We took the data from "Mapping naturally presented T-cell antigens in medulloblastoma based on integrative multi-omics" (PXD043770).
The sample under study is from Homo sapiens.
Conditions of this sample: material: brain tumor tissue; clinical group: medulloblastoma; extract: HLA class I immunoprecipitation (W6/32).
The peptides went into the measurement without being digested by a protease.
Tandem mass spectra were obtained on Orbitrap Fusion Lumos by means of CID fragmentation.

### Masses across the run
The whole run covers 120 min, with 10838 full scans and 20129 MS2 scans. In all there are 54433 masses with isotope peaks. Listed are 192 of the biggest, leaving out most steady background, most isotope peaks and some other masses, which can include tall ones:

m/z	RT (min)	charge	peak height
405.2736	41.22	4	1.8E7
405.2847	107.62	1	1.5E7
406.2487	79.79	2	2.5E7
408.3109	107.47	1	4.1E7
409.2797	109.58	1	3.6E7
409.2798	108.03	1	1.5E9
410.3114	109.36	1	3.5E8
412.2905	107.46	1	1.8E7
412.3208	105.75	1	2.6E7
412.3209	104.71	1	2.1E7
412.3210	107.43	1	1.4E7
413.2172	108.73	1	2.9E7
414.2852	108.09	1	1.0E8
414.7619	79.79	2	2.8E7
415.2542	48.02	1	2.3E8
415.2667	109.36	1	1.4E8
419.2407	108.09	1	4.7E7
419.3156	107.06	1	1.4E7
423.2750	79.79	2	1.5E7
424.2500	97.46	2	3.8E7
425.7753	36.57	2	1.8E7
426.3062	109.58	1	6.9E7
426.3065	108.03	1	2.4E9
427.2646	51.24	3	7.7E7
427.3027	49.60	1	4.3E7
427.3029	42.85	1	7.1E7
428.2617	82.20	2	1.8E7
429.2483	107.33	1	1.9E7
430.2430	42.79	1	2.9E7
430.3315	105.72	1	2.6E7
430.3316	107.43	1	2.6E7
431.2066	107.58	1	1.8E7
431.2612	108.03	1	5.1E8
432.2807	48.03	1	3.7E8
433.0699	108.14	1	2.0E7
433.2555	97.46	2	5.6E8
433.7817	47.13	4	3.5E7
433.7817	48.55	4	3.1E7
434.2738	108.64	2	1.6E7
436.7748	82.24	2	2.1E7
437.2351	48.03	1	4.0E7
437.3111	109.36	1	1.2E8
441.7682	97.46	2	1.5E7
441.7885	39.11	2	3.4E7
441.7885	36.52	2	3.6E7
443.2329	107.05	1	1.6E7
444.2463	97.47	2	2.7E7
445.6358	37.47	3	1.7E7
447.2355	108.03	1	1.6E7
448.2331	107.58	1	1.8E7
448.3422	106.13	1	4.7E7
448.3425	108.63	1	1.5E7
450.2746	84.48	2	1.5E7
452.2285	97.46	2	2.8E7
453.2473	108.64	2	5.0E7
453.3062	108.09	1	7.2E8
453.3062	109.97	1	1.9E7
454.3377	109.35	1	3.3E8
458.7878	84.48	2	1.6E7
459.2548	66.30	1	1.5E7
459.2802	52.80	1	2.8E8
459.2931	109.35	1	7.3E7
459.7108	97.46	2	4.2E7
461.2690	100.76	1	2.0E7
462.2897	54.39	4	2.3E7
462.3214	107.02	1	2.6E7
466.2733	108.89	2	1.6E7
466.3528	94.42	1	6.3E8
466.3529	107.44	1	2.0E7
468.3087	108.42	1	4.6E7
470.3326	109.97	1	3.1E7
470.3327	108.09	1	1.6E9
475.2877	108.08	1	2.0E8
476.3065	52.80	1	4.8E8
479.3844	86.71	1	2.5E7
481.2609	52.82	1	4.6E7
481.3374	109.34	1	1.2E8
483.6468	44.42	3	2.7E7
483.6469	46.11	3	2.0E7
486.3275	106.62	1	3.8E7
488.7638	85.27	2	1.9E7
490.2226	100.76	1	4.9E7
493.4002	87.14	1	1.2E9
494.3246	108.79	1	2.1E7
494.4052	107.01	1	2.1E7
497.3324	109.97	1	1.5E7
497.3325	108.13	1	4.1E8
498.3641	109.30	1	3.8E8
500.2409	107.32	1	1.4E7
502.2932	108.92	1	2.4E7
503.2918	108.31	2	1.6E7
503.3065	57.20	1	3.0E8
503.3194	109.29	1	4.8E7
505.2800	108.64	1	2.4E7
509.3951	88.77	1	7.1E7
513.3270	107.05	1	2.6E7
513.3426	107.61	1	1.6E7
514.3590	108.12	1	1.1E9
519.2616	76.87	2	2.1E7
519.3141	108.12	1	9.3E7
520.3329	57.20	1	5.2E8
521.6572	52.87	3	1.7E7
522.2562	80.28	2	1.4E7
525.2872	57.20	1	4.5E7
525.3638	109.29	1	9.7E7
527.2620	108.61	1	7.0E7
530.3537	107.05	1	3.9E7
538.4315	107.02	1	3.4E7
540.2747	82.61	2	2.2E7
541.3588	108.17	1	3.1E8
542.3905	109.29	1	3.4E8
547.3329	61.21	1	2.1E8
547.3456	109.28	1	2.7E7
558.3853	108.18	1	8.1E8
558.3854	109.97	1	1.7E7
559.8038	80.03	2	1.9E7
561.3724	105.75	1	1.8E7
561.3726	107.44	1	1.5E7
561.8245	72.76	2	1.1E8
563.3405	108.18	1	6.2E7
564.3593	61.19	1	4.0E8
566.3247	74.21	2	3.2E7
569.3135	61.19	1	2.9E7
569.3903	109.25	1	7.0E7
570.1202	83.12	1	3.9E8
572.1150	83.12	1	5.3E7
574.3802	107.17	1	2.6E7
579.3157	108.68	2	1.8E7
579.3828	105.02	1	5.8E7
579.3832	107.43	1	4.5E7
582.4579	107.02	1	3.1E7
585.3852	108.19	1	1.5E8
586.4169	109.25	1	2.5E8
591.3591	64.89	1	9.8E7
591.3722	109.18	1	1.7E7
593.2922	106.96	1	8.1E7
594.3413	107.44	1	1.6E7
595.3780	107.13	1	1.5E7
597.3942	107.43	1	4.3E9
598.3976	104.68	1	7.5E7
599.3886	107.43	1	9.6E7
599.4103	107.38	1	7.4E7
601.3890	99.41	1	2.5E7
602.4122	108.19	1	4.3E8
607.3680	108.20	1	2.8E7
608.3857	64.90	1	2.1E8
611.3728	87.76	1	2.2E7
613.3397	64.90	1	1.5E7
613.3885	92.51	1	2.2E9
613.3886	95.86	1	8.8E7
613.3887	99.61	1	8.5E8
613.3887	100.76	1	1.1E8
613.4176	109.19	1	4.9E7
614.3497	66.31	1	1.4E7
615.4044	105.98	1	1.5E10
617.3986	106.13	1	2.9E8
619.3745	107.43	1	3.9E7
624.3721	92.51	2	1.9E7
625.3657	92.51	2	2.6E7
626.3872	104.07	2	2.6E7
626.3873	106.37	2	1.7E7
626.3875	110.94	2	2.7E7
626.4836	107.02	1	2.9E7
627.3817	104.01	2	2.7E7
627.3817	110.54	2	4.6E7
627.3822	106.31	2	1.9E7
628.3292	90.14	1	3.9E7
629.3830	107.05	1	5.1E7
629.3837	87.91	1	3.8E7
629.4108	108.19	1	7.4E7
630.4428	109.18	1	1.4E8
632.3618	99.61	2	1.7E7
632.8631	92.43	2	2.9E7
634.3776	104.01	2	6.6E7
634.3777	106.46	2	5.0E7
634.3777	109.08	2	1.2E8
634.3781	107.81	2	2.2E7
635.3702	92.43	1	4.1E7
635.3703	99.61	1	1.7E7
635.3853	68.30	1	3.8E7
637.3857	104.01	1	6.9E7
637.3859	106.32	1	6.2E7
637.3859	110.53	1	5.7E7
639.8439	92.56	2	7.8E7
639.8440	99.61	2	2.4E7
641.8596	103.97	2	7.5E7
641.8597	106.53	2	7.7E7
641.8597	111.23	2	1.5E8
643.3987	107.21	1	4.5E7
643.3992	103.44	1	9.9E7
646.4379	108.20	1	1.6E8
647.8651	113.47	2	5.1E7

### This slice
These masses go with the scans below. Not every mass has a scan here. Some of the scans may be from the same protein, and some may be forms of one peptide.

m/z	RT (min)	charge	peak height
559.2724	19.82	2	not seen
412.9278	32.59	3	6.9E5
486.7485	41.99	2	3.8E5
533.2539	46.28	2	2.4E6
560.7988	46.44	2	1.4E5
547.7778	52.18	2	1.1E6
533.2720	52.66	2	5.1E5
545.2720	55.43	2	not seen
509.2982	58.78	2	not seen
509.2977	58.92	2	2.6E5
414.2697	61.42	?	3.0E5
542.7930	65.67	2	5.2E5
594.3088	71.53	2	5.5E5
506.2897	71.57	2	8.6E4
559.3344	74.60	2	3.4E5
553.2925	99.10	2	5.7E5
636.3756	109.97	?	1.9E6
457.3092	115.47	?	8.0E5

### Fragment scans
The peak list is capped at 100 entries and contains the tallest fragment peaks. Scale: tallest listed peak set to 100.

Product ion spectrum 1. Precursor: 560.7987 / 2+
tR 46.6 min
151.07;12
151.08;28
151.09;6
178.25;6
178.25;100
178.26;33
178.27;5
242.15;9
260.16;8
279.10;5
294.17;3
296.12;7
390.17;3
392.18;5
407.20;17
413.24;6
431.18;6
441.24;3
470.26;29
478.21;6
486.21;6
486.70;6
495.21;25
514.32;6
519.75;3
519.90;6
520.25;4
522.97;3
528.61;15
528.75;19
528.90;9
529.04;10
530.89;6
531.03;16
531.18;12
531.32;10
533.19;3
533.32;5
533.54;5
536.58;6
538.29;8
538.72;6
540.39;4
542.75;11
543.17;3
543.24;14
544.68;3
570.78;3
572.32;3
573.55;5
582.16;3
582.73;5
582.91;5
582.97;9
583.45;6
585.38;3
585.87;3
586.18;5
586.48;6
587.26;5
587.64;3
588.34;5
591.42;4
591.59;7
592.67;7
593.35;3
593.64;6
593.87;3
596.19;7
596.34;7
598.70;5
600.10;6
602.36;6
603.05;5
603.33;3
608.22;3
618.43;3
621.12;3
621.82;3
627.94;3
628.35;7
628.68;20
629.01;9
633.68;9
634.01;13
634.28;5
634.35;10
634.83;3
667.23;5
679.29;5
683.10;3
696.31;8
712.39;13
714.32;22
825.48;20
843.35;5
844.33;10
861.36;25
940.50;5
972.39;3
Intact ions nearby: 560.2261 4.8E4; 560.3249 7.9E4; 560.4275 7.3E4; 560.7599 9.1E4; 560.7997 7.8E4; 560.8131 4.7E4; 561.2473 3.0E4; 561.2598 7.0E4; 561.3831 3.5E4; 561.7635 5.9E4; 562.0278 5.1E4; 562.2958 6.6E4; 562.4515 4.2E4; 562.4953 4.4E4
Assignment: RHFGTILNY
Estimated probability: 90%
Assigned peaks:
296.12  y2
294.17  b2
441.24  b3
712.39  b6
825.48  b7
413.24  b7++
470.26  b8++
279.10  y2-NH3
392.18  y3-NH3

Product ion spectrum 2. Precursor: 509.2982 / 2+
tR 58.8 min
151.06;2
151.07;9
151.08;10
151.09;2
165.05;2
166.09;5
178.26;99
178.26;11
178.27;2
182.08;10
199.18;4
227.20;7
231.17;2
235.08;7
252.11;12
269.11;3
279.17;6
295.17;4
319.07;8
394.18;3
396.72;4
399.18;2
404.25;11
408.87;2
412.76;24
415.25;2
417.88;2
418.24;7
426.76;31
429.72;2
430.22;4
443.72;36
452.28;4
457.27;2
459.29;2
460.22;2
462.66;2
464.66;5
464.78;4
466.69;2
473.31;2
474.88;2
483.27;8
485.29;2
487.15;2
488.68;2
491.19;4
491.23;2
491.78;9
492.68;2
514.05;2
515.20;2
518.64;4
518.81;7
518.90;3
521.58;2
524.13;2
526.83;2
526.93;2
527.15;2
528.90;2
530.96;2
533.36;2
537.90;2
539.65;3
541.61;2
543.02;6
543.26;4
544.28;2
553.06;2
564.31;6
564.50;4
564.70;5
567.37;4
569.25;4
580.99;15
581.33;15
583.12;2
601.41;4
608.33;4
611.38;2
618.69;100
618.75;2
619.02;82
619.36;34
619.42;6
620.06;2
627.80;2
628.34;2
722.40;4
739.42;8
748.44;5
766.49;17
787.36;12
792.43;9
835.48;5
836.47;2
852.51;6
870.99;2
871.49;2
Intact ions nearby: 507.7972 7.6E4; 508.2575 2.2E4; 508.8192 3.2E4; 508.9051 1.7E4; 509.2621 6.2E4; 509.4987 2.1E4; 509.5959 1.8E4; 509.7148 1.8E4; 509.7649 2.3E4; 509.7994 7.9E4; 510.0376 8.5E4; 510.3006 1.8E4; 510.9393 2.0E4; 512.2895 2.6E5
Assignment: NHFKVLIF
Estimated probability: 98%
Assigned peaks:
166.09  y1
279.17  y2
619.42  y5
766.49  y6
452.28  y7++
252.11  b2
399.18  b3
739.42  b6
852.51  b7
426.76  b7++
235.08  b2-NH3
608.33  b5-H2O
722.40  b6-NH3
835.48  b7-NH3
418.24  b7-NH3++

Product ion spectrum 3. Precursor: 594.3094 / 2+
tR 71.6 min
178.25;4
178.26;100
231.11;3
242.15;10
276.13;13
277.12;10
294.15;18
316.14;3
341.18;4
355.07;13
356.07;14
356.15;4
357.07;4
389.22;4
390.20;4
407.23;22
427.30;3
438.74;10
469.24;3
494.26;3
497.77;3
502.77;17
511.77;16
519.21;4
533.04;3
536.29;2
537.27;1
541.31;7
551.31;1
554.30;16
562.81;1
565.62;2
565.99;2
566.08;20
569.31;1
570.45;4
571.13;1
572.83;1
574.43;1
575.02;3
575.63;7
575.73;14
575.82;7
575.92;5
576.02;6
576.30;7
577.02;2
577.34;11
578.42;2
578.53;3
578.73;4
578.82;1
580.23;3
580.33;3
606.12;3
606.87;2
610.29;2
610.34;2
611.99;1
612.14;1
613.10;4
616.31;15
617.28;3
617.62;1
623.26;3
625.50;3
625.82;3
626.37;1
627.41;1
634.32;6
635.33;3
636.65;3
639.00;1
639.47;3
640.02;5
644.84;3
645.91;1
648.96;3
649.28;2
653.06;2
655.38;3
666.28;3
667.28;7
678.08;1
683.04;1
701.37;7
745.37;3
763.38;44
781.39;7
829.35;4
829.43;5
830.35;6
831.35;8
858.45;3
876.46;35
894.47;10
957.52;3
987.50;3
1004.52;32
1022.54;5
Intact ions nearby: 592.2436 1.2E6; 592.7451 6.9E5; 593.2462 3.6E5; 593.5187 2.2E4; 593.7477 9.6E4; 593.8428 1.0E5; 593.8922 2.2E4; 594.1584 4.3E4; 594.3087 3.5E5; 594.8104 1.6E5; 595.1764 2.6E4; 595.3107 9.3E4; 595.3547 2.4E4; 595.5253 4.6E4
Assignment: ETKQFFLQF
Estimated probability: 99%
Assigned peaks:
294.15  y2
407.23  y3
554.30  y4
701.37  y5
829.43  y6
957.52  y7
634.32  b5
781.39  b6
894.47  b7
1022.54  b8
511.77  b8++
276.13  y2-H2O
277.12  y2-NH3
389.22  y3-H2O
390.20  y3-NH3
536.29  y4-H2O
537.27  y4-NH3
341.18  b3-H2O
469.24  b4-H2O
616.31  b5-H2O
763.38  b6-H2O
876.46  b7-H2O
438.74  b7-H2O++
1004.52  b8-H2O
502.77  b8-H2O++
242.15  int. LQ

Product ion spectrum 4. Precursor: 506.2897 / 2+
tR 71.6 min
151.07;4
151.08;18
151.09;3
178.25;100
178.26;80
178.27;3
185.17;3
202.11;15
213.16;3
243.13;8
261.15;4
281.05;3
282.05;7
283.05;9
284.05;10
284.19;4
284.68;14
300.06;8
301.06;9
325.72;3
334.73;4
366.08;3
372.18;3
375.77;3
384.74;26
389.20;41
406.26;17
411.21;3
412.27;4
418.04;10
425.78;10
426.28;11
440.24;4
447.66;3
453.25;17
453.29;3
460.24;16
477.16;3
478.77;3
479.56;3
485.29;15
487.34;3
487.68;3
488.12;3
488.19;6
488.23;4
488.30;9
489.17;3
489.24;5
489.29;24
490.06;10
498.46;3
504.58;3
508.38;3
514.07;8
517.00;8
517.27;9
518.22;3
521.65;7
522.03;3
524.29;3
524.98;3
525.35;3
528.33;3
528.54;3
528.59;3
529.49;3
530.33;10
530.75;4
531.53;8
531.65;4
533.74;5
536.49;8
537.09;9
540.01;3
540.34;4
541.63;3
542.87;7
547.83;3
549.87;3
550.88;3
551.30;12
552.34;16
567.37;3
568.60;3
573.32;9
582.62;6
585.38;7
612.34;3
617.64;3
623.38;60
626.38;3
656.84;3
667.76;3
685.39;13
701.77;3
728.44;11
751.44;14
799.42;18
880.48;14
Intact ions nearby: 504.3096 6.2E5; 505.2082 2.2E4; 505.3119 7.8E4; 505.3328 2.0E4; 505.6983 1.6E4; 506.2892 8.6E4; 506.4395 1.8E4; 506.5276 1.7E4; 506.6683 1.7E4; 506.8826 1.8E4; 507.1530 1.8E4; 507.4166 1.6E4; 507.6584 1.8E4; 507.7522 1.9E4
Assignment: VIPELAQEL
Estimated probability: 99%
Assigned peaks:
261.15  y2
389.20  y3
460.24  y4
573.32  y5
799.42  y7
213.16  b2
552.34  b5
623.38  b6
751.44  b7
880.48  b8
243.13  y2-H2O
372.18  y3-NH3
185.17  a2

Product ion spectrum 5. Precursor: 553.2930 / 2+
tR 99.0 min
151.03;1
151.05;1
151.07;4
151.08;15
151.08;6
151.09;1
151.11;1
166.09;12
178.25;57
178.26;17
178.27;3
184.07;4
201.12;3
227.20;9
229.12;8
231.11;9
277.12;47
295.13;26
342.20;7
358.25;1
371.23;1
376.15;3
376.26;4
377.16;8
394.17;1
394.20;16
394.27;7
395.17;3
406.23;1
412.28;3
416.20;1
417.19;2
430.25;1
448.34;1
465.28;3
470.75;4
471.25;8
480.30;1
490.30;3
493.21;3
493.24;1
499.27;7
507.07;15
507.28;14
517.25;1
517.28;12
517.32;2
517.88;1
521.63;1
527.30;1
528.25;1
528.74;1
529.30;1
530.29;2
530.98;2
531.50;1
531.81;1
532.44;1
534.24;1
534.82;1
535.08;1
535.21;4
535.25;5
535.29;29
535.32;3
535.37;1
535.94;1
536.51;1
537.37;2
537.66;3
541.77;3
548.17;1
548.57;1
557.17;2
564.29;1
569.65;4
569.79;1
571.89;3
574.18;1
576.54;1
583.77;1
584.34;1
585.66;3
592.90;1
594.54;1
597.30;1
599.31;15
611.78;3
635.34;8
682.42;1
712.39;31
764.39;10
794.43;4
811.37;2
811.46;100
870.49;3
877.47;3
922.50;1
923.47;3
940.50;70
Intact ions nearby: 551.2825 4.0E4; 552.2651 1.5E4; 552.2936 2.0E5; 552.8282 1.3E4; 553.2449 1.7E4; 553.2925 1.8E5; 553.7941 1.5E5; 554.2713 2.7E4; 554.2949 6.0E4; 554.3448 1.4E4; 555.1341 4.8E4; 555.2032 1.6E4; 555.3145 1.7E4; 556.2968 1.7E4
Assignment: DIIEQLVEF
Estimated probability: 99%
Assigned peaks:
166.09  y1
295.13  y2
394.20  y3
507.28  y4
635.34  y5
764.39  y6
877.47  y7
229.12  b2
342.20  b3
471.25  b4
599.31  b5
712.39  b6
811.46  b7
940.50  b8
277.12  y2-H2O
794.43  b7-NH3
922.50  b8-H2O
923.47  b8-NH3
201.12  a2

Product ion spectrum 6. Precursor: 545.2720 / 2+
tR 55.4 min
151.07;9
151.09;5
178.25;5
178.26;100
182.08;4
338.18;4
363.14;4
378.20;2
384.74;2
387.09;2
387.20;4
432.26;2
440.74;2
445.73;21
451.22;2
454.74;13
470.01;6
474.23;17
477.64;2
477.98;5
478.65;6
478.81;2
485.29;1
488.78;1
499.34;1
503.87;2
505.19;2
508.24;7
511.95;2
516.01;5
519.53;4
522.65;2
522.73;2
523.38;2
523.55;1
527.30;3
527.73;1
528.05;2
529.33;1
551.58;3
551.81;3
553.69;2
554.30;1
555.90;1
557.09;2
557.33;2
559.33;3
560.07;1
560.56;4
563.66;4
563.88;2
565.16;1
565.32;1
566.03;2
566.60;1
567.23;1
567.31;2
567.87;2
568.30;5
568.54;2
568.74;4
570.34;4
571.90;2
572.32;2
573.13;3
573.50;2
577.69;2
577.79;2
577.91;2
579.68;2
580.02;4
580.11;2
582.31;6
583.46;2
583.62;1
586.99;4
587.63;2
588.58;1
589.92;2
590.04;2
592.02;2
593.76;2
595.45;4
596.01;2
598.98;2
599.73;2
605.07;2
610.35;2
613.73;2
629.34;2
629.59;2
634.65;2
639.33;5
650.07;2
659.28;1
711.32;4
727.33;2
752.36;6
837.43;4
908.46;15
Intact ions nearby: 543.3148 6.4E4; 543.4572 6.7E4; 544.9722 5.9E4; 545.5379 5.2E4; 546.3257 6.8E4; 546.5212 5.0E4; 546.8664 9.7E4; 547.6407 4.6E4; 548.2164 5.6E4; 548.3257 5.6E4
Assignment: SHLPFGPTAY
Estimated probability: 99%
Assigned peaks:
182.08  y1
451.22  y4
508.24  y5
752.36  y7
338.18  b3
582.31  b5
639.33  b6
837.43  b8
908.46  b9
454.74  b9++
445.73  b9-H2O++

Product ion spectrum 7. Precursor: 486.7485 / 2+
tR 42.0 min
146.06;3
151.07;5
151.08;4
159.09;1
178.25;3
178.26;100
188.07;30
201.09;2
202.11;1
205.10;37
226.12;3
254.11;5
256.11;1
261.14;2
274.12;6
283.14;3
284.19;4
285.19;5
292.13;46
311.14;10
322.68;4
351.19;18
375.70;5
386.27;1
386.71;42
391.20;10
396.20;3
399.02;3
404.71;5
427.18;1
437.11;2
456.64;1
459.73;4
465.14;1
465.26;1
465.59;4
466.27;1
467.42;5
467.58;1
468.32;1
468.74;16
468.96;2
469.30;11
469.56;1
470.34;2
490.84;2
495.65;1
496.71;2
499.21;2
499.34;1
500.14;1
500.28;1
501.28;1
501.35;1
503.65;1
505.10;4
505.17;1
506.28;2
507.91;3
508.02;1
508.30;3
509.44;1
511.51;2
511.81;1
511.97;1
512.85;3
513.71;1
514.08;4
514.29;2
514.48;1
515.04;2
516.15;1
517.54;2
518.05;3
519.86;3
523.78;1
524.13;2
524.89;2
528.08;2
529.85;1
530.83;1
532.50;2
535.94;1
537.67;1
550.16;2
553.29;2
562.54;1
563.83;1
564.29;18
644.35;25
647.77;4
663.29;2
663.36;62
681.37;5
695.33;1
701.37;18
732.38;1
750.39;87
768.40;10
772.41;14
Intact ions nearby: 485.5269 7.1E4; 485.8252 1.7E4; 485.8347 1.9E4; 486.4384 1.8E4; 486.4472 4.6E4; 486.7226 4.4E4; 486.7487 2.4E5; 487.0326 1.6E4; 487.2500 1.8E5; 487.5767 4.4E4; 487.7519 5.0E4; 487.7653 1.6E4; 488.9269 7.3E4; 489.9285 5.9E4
Assignment: EAAGPRVSW
Estimated probability: 99%
Assigned peaks:
205.10  y1
292.13  y2
391.20  y3
644.35  y5
322.68  y5++
701.37  y6
351.19  y6++
772.41  y7
386.71  y7++
201.09  b2
681.37  b7
768.40  b8
274.12  y2-H2O
254.11  b3-H2O
311.14  b4-H2O
564.29  b6-H2O
283.14  b6-NH3++
663.36  b7-H2O
750.39  b8-H2O
375.70  b8-H2O++
226.12  int. AGP
159.09  immonium W

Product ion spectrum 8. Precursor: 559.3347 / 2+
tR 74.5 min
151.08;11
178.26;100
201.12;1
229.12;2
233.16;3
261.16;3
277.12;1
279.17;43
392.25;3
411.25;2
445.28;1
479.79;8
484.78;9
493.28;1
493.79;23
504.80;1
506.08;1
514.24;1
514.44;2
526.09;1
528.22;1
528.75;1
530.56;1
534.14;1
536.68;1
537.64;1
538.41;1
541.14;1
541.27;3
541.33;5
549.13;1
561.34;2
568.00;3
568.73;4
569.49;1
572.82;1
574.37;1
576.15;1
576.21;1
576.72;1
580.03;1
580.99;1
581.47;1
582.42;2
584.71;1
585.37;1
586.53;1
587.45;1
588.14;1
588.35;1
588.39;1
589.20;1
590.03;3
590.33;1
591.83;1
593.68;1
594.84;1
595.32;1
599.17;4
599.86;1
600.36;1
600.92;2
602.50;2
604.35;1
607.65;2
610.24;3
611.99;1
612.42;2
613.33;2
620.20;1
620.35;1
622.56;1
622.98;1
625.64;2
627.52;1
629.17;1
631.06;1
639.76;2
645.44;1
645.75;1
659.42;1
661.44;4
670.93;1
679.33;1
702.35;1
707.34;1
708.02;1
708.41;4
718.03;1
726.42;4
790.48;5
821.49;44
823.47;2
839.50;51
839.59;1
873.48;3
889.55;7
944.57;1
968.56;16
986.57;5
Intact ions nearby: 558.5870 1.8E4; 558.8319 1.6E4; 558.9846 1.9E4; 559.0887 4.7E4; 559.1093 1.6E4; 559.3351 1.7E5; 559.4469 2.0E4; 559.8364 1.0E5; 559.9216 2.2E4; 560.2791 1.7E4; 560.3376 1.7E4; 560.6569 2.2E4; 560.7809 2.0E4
Assignment: EVVERILFI
Estimated probability: 99%
Assigned peaks:
279.17  y2
392.25  y3
661.44  y5
790.48  y6
889.55  y7
445.28  y7++
229.12  b2
613.33  b5
726.42  b6
839.50  b7
986.57  b8
493.79  b8++
261.16  y2-H2O
595.32  b5-H2O
708.41  b6-H2O
821.49  b7-H2O
411.25  b7-H2O++
968.56  b8-H2O
484.78  b8-H2O++
201.12  a2

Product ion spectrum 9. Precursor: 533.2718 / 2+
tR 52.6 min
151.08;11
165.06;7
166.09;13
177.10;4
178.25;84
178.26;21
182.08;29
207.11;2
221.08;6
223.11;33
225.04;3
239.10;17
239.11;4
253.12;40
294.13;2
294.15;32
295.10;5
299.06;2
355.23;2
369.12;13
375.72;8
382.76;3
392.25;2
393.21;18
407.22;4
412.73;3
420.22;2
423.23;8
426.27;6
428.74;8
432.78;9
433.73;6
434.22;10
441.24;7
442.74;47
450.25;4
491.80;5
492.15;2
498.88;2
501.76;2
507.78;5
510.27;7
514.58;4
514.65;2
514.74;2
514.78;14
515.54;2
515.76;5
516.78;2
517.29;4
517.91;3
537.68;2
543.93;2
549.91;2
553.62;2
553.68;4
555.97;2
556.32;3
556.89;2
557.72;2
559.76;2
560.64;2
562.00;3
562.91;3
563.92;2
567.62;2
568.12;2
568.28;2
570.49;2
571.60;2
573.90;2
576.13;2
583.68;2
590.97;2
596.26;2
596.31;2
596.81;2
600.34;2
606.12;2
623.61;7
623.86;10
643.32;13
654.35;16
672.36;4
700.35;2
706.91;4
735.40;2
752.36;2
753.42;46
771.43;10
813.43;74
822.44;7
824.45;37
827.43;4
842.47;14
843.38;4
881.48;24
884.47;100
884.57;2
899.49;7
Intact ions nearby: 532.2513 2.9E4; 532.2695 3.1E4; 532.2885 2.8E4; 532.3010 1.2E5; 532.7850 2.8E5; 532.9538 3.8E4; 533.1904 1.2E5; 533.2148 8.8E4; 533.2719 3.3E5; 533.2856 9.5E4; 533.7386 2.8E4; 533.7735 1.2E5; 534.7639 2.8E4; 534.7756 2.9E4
Assignment: THYQLGLAY
Estimated probability: 99%
Assigned peaks:
182.08  y1
253.12  y2
423.23  y4
827.43  y7
239.11  b2
643.32  b5
700.35  b6
813.43  b7
407.22  b7++
884.47  b8
442.74  b8++
433.73  b8-H2O++
434.22  b8-NH3++
355.23  int. LGLA
Another precursor seems to contribute: EIKDSVVAGF [z=2] - y1 166.09, y2 223.11, y3 294.15, y4 393.21, b6 672.36, b7 771.43, y8 822.44, b8 842.47, b9 899.49

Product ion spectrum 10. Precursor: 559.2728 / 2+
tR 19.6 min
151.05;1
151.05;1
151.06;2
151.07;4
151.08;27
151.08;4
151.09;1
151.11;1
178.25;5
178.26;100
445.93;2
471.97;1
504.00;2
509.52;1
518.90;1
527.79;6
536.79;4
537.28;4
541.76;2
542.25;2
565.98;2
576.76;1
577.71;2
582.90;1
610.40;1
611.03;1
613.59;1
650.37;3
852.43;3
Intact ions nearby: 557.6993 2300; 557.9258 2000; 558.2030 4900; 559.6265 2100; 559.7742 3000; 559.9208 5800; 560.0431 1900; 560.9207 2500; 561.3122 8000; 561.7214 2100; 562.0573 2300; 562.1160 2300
Assignment: QHSDIAQRY
Estimated probability: 90%
Assigned peaks:
537.28  y4
650.37  y5
852.43  y7

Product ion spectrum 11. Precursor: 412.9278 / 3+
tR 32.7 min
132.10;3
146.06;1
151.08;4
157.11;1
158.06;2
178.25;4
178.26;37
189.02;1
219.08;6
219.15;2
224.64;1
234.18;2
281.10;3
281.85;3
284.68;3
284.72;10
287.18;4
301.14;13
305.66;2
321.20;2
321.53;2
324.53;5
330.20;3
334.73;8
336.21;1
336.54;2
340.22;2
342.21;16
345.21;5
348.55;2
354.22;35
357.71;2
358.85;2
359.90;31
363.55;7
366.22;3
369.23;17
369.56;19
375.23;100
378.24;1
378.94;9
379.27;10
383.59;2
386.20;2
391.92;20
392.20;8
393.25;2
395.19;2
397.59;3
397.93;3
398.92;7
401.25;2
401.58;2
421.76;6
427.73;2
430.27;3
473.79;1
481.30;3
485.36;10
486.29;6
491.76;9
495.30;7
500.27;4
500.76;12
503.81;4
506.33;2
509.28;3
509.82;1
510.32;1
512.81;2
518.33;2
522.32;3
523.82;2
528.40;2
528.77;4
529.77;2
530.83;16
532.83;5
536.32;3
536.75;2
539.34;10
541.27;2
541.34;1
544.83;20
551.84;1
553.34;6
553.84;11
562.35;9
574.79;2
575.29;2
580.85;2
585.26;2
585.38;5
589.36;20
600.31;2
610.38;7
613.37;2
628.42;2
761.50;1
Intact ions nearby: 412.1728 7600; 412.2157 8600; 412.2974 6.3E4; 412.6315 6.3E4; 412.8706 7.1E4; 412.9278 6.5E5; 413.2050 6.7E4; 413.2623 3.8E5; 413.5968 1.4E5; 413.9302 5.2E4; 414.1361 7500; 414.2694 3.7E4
Assignment: RRYVRKFVL
Estimated probability: 90%
Assigned peaks:
132.10  y1
506.33  y4
761.50  y6
157.11  b2++
366.22  b5++
430.27  b6++
503.81  b7++
553.34  b8++
357.71  b5-NH3++
421.76  b6-NH3++
495.30  b7-NH3++
544.83  b8-NH3++

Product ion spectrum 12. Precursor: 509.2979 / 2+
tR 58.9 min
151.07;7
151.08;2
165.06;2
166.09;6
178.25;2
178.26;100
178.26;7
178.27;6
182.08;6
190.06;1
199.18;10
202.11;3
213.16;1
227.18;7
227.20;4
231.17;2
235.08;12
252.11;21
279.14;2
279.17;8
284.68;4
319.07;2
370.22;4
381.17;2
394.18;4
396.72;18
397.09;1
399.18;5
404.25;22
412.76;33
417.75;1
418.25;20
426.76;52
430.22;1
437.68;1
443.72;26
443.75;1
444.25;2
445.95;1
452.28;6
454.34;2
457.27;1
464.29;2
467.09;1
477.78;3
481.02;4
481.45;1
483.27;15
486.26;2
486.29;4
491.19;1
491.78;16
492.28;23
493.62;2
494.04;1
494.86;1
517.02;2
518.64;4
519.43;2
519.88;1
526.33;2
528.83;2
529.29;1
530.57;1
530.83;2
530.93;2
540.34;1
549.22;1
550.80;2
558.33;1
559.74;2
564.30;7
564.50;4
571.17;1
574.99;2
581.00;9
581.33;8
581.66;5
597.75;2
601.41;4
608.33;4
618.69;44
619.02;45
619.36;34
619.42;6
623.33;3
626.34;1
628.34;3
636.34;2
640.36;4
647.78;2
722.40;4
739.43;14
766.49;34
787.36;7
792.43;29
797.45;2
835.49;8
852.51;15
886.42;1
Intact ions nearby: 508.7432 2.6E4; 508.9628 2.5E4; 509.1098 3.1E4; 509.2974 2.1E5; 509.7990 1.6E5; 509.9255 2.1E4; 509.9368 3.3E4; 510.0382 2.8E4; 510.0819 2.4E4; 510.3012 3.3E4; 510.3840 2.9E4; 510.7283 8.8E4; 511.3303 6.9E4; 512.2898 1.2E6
Same precursor as scan 2 and at about the same time. The peaks in common include scan 2's b6, b7, b7++, y1, y2, y5, y6 and y7++.
Assignment: NHFKVLIF
Estimated probability: 99%
Assigned peaks:
166.09  y1
279.17  y2
619.42  y5
766.49  y6
452.28  y7++
252.11  b2
399.18  b3
626.34  b5
739.43  b6
370.22  b6++
852.51  b7
426.76  b7++
235.08  b2-NH3
381.17  b3-H2O
608.33  b5-H2O
722.40  b6-NH3
835.49  b7-NH3
417.75  b7-H2O++
418.25  b7-NH3++
454.34  int. KVLI

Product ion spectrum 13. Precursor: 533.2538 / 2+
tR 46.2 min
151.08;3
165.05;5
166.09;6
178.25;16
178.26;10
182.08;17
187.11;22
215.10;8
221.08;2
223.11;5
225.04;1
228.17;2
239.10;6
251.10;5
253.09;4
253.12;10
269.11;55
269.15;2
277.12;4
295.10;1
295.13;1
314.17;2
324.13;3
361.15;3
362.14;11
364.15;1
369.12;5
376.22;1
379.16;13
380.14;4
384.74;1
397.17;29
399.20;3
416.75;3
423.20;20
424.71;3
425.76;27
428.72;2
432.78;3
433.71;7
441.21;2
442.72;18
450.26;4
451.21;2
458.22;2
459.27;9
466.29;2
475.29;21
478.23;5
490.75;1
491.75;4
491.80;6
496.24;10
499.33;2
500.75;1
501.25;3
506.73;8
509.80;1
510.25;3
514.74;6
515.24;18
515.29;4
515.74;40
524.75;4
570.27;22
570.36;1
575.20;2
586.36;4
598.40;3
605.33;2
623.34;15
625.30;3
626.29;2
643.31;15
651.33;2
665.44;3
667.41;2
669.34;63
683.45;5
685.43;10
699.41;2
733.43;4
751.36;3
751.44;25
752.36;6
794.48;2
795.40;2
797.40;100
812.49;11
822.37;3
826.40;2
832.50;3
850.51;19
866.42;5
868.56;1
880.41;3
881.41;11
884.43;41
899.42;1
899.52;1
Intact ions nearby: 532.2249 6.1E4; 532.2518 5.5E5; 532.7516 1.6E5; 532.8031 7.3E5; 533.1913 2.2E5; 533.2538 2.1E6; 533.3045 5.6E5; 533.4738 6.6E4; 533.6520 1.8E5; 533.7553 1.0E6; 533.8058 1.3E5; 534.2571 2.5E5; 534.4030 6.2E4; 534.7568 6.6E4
Assignment: DHAVFVQSY
Estimated probability: 99%
Assigned peaks:
182.08  y1
269.11  y2
397.17  y3
496.24  y4
643.31  y5
253.09  b2
324.13  b3
423.20  b4
570.27  b5
669.34  b6
797.40  b7
399.20  b7++
884.43  b8
442.72  b8++
251.10  y2-H2O
379.16  y3-H2O
380.14  y3-NH3
478.23  y4-H2O
625.30  y5-H2O
626.29  y5-NH3
795.40  y7-H2O
651.33  b6-H2O
866.42  b8-H2O
433.71  b8-H2O++
Another precursor seems to contribute: DVVKKIESF [z=2] - y1 166.09, b2 215.10, y2 253.12, b3 314.17, b5 570.36, y5 623.34, b6 683.45, y6 751.44, b7 812.49, y7 850.51, b8 899.52

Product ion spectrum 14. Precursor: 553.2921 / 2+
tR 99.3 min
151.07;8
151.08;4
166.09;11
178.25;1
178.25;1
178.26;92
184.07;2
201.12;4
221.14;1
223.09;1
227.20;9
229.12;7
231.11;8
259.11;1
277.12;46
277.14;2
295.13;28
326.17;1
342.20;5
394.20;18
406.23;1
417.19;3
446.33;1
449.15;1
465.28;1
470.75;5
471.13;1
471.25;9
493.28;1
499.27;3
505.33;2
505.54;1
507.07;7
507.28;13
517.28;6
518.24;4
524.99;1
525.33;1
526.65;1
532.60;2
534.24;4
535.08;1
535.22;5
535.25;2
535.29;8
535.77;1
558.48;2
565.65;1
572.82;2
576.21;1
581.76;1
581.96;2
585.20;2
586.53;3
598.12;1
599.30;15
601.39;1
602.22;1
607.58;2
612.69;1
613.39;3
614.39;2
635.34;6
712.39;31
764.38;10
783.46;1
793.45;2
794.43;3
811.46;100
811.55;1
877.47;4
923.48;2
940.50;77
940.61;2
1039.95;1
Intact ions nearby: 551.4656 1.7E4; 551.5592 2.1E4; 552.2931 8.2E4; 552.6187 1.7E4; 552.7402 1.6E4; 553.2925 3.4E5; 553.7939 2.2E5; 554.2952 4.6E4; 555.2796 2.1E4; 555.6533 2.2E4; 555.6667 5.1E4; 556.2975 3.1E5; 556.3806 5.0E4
Same precursor as scan 5 and at about the same time. Shared peaks include scan 5's b8, y1, y2, y3, y4, y5, y6 and y7.
Assignment: DIIEQLVEF
Estimated probability: 99%
Assigned peaks:
166.09  y1
295.13  y2
394.20  y3
507.28  y4
635.34  y5
764.38  y6
877.47  y7
229.12  b2
342.20  b3
471.25  b4
599.30  b5
712.39  b6
811.46  b7
940.50  b8
277.12  y2-H2O
793.45  b7-H2O
794.43  b7-NH3
923.48  b8-NH3
201.12  a2
783.46  a7

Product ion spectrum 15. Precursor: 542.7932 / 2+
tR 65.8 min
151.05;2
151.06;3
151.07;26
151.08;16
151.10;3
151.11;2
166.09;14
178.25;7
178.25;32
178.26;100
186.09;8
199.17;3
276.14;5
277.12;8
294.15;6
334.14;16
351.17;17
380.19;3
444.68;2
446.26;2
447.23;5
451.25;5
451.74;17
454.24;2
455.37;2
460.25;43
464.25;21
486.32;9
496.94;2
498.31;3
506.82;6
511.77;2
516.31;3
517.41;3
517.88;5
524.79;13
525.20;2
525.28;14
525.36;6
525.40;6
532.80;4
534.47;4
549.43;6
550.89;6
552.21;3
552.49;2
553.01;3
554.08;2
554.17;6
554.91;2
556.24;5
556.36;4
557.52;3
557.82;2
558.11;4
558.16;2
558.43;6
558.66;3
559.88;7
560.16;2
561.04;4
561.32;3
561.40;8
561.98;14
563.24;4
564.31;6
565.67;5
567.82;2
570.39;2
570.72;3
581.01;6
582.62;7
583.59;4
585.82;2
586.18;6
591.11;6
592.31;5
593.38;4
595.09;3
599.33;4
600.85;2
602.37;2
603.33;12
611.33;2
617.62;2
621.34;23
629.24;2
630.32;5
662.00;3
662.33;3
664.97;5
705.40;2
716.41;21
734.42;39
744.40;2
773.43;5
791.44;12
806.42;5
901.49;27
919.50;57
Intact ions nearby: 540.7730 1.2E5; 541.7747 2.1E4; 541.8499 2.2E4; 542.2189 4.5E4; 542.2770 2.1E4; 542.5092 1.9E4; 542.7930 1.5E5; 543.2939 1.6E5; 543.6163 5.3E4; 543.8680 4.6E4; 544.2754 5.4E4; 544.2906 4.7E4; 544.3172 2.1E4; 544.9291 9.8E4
Assignment: EIHIQIGQF
Estimated probability: 99%
Assigned peaks:
166.09  y1
294.15  y2
351.17  y3
464.25  y4
592.31  y5
705.40  y6
380.19  b3
621.34  b5
734.42  b6
791.44  b7
919.50  b8
460.25  b8++
276.14  y2-H2O
277.12  y2-NH3
334.14  y3-NH3
447.23  y4-NH3
603.33  b5-H2O
716.41  b6-H2O
773.43  b7-H2O
901.49  b8-H2O
451.25  b8-H2O++
451.74  b8-NH3++
186.09  int. GQ

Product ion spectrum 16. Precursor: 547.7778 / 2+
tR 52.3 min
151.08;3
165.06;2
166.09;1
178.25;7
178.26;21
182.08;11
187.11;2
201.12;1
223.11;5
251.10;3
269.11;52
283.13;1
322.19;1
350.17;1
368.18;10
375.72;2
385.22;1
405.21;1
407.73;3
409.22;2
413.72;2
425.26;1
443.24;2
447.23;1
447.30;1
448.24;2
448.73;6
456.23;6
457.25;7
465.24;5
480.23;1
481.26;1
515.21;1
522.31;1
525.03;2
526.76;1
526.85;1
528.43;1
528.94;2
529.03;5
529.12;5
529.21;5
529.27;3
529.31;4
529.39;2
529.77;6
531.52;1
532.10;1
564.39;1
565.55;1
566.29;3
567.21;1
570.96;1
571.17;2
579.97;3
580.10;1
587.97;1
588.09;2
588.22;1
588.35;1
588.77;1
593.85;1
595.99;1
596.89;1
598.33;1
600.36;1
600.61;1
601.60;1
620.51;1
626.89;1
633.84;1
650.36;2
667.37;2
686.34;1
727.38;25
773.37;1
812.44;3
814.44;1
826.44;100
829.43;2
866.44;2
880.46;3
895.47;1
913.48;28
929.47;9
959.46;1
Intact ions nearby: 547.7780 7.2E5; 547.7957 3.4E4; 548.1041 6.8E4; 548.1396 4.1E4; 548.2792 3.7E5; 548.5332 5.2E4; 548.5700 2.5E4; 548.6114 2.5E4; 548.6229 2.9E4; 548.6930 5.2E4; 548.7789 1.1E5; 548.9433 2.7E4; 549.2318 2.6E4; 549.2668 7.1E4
Assignment: DIRDNIVSY
Estimated probability: 99%
Assigned peaks:
182.08  y1
269.11  y2
368.18  y3
866.44  y7
385.22  b3
727.38  b6
826.44  b7
413.72  b7++
913.48  b8
251.10  y2-H2O
350.17  y3-H2O
405.21  b7-NH3++
895.47  b8-H2O
448.73  b8-NH3++
201.12  a2
187.11  int. VS
Another precursor seems to contribute: DVTEQISRF [z=2] - y1 166.09, y2 322.19, y3 409.22, y4 522.31, y5 650.36, b6 686.34, b7 773.37, y7 880.46, b8 929.47

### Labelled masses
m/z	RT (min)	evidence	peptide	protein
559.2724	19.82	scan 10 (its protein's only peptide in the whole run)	QHSDIAQRY	ERP44 (rests on one peptide)
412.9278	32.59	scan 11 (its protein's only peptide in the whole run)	RRYVRKFVL	CHMP2A (rests on one peptide)
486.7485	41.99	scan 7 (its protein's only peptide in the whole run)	EAAGPRVSW	TMC6 (rests on one peptide)
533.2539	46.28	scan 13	DHAVFVQSY	SMAD4
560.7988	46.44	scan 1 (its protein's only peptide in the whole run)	RHFGTILNY	KCTD13 (rests on one peptide)
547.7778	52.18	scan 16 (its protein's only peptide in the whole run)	DIRDNIVSY	CDH10 (or a close relative) (rests on one peptide)
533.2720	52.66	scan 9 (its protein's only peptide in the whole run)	THYQLGLAY	NASP (rests on one peptide)
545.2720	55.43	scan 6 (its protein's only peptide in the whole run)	SHLPFGPTAY	IMP4 (rests on one peptide)
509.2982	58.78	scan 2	NHFKVLIF	CAVIN2
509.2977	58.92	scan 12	NHFKVLIF	CAVIN2
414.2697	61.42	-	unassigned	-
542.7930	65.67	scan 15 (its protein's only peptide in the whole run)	EIHIQIGQF	ORC1 (rests on one peptide)
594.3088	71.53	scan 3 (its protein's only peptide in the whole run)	ETKQFFLQF	SF3A2 (rests on one peptide)
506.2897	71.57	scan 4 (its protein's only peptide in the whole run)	VIPELAQEL	NT5C2 (rests on one peptide)
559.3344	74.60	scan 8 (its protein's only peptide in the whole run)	EVVERILFI	TBC1D13 (rests on one peptide)
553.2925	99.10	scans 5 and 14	DIIEQLVEF	KLHL7
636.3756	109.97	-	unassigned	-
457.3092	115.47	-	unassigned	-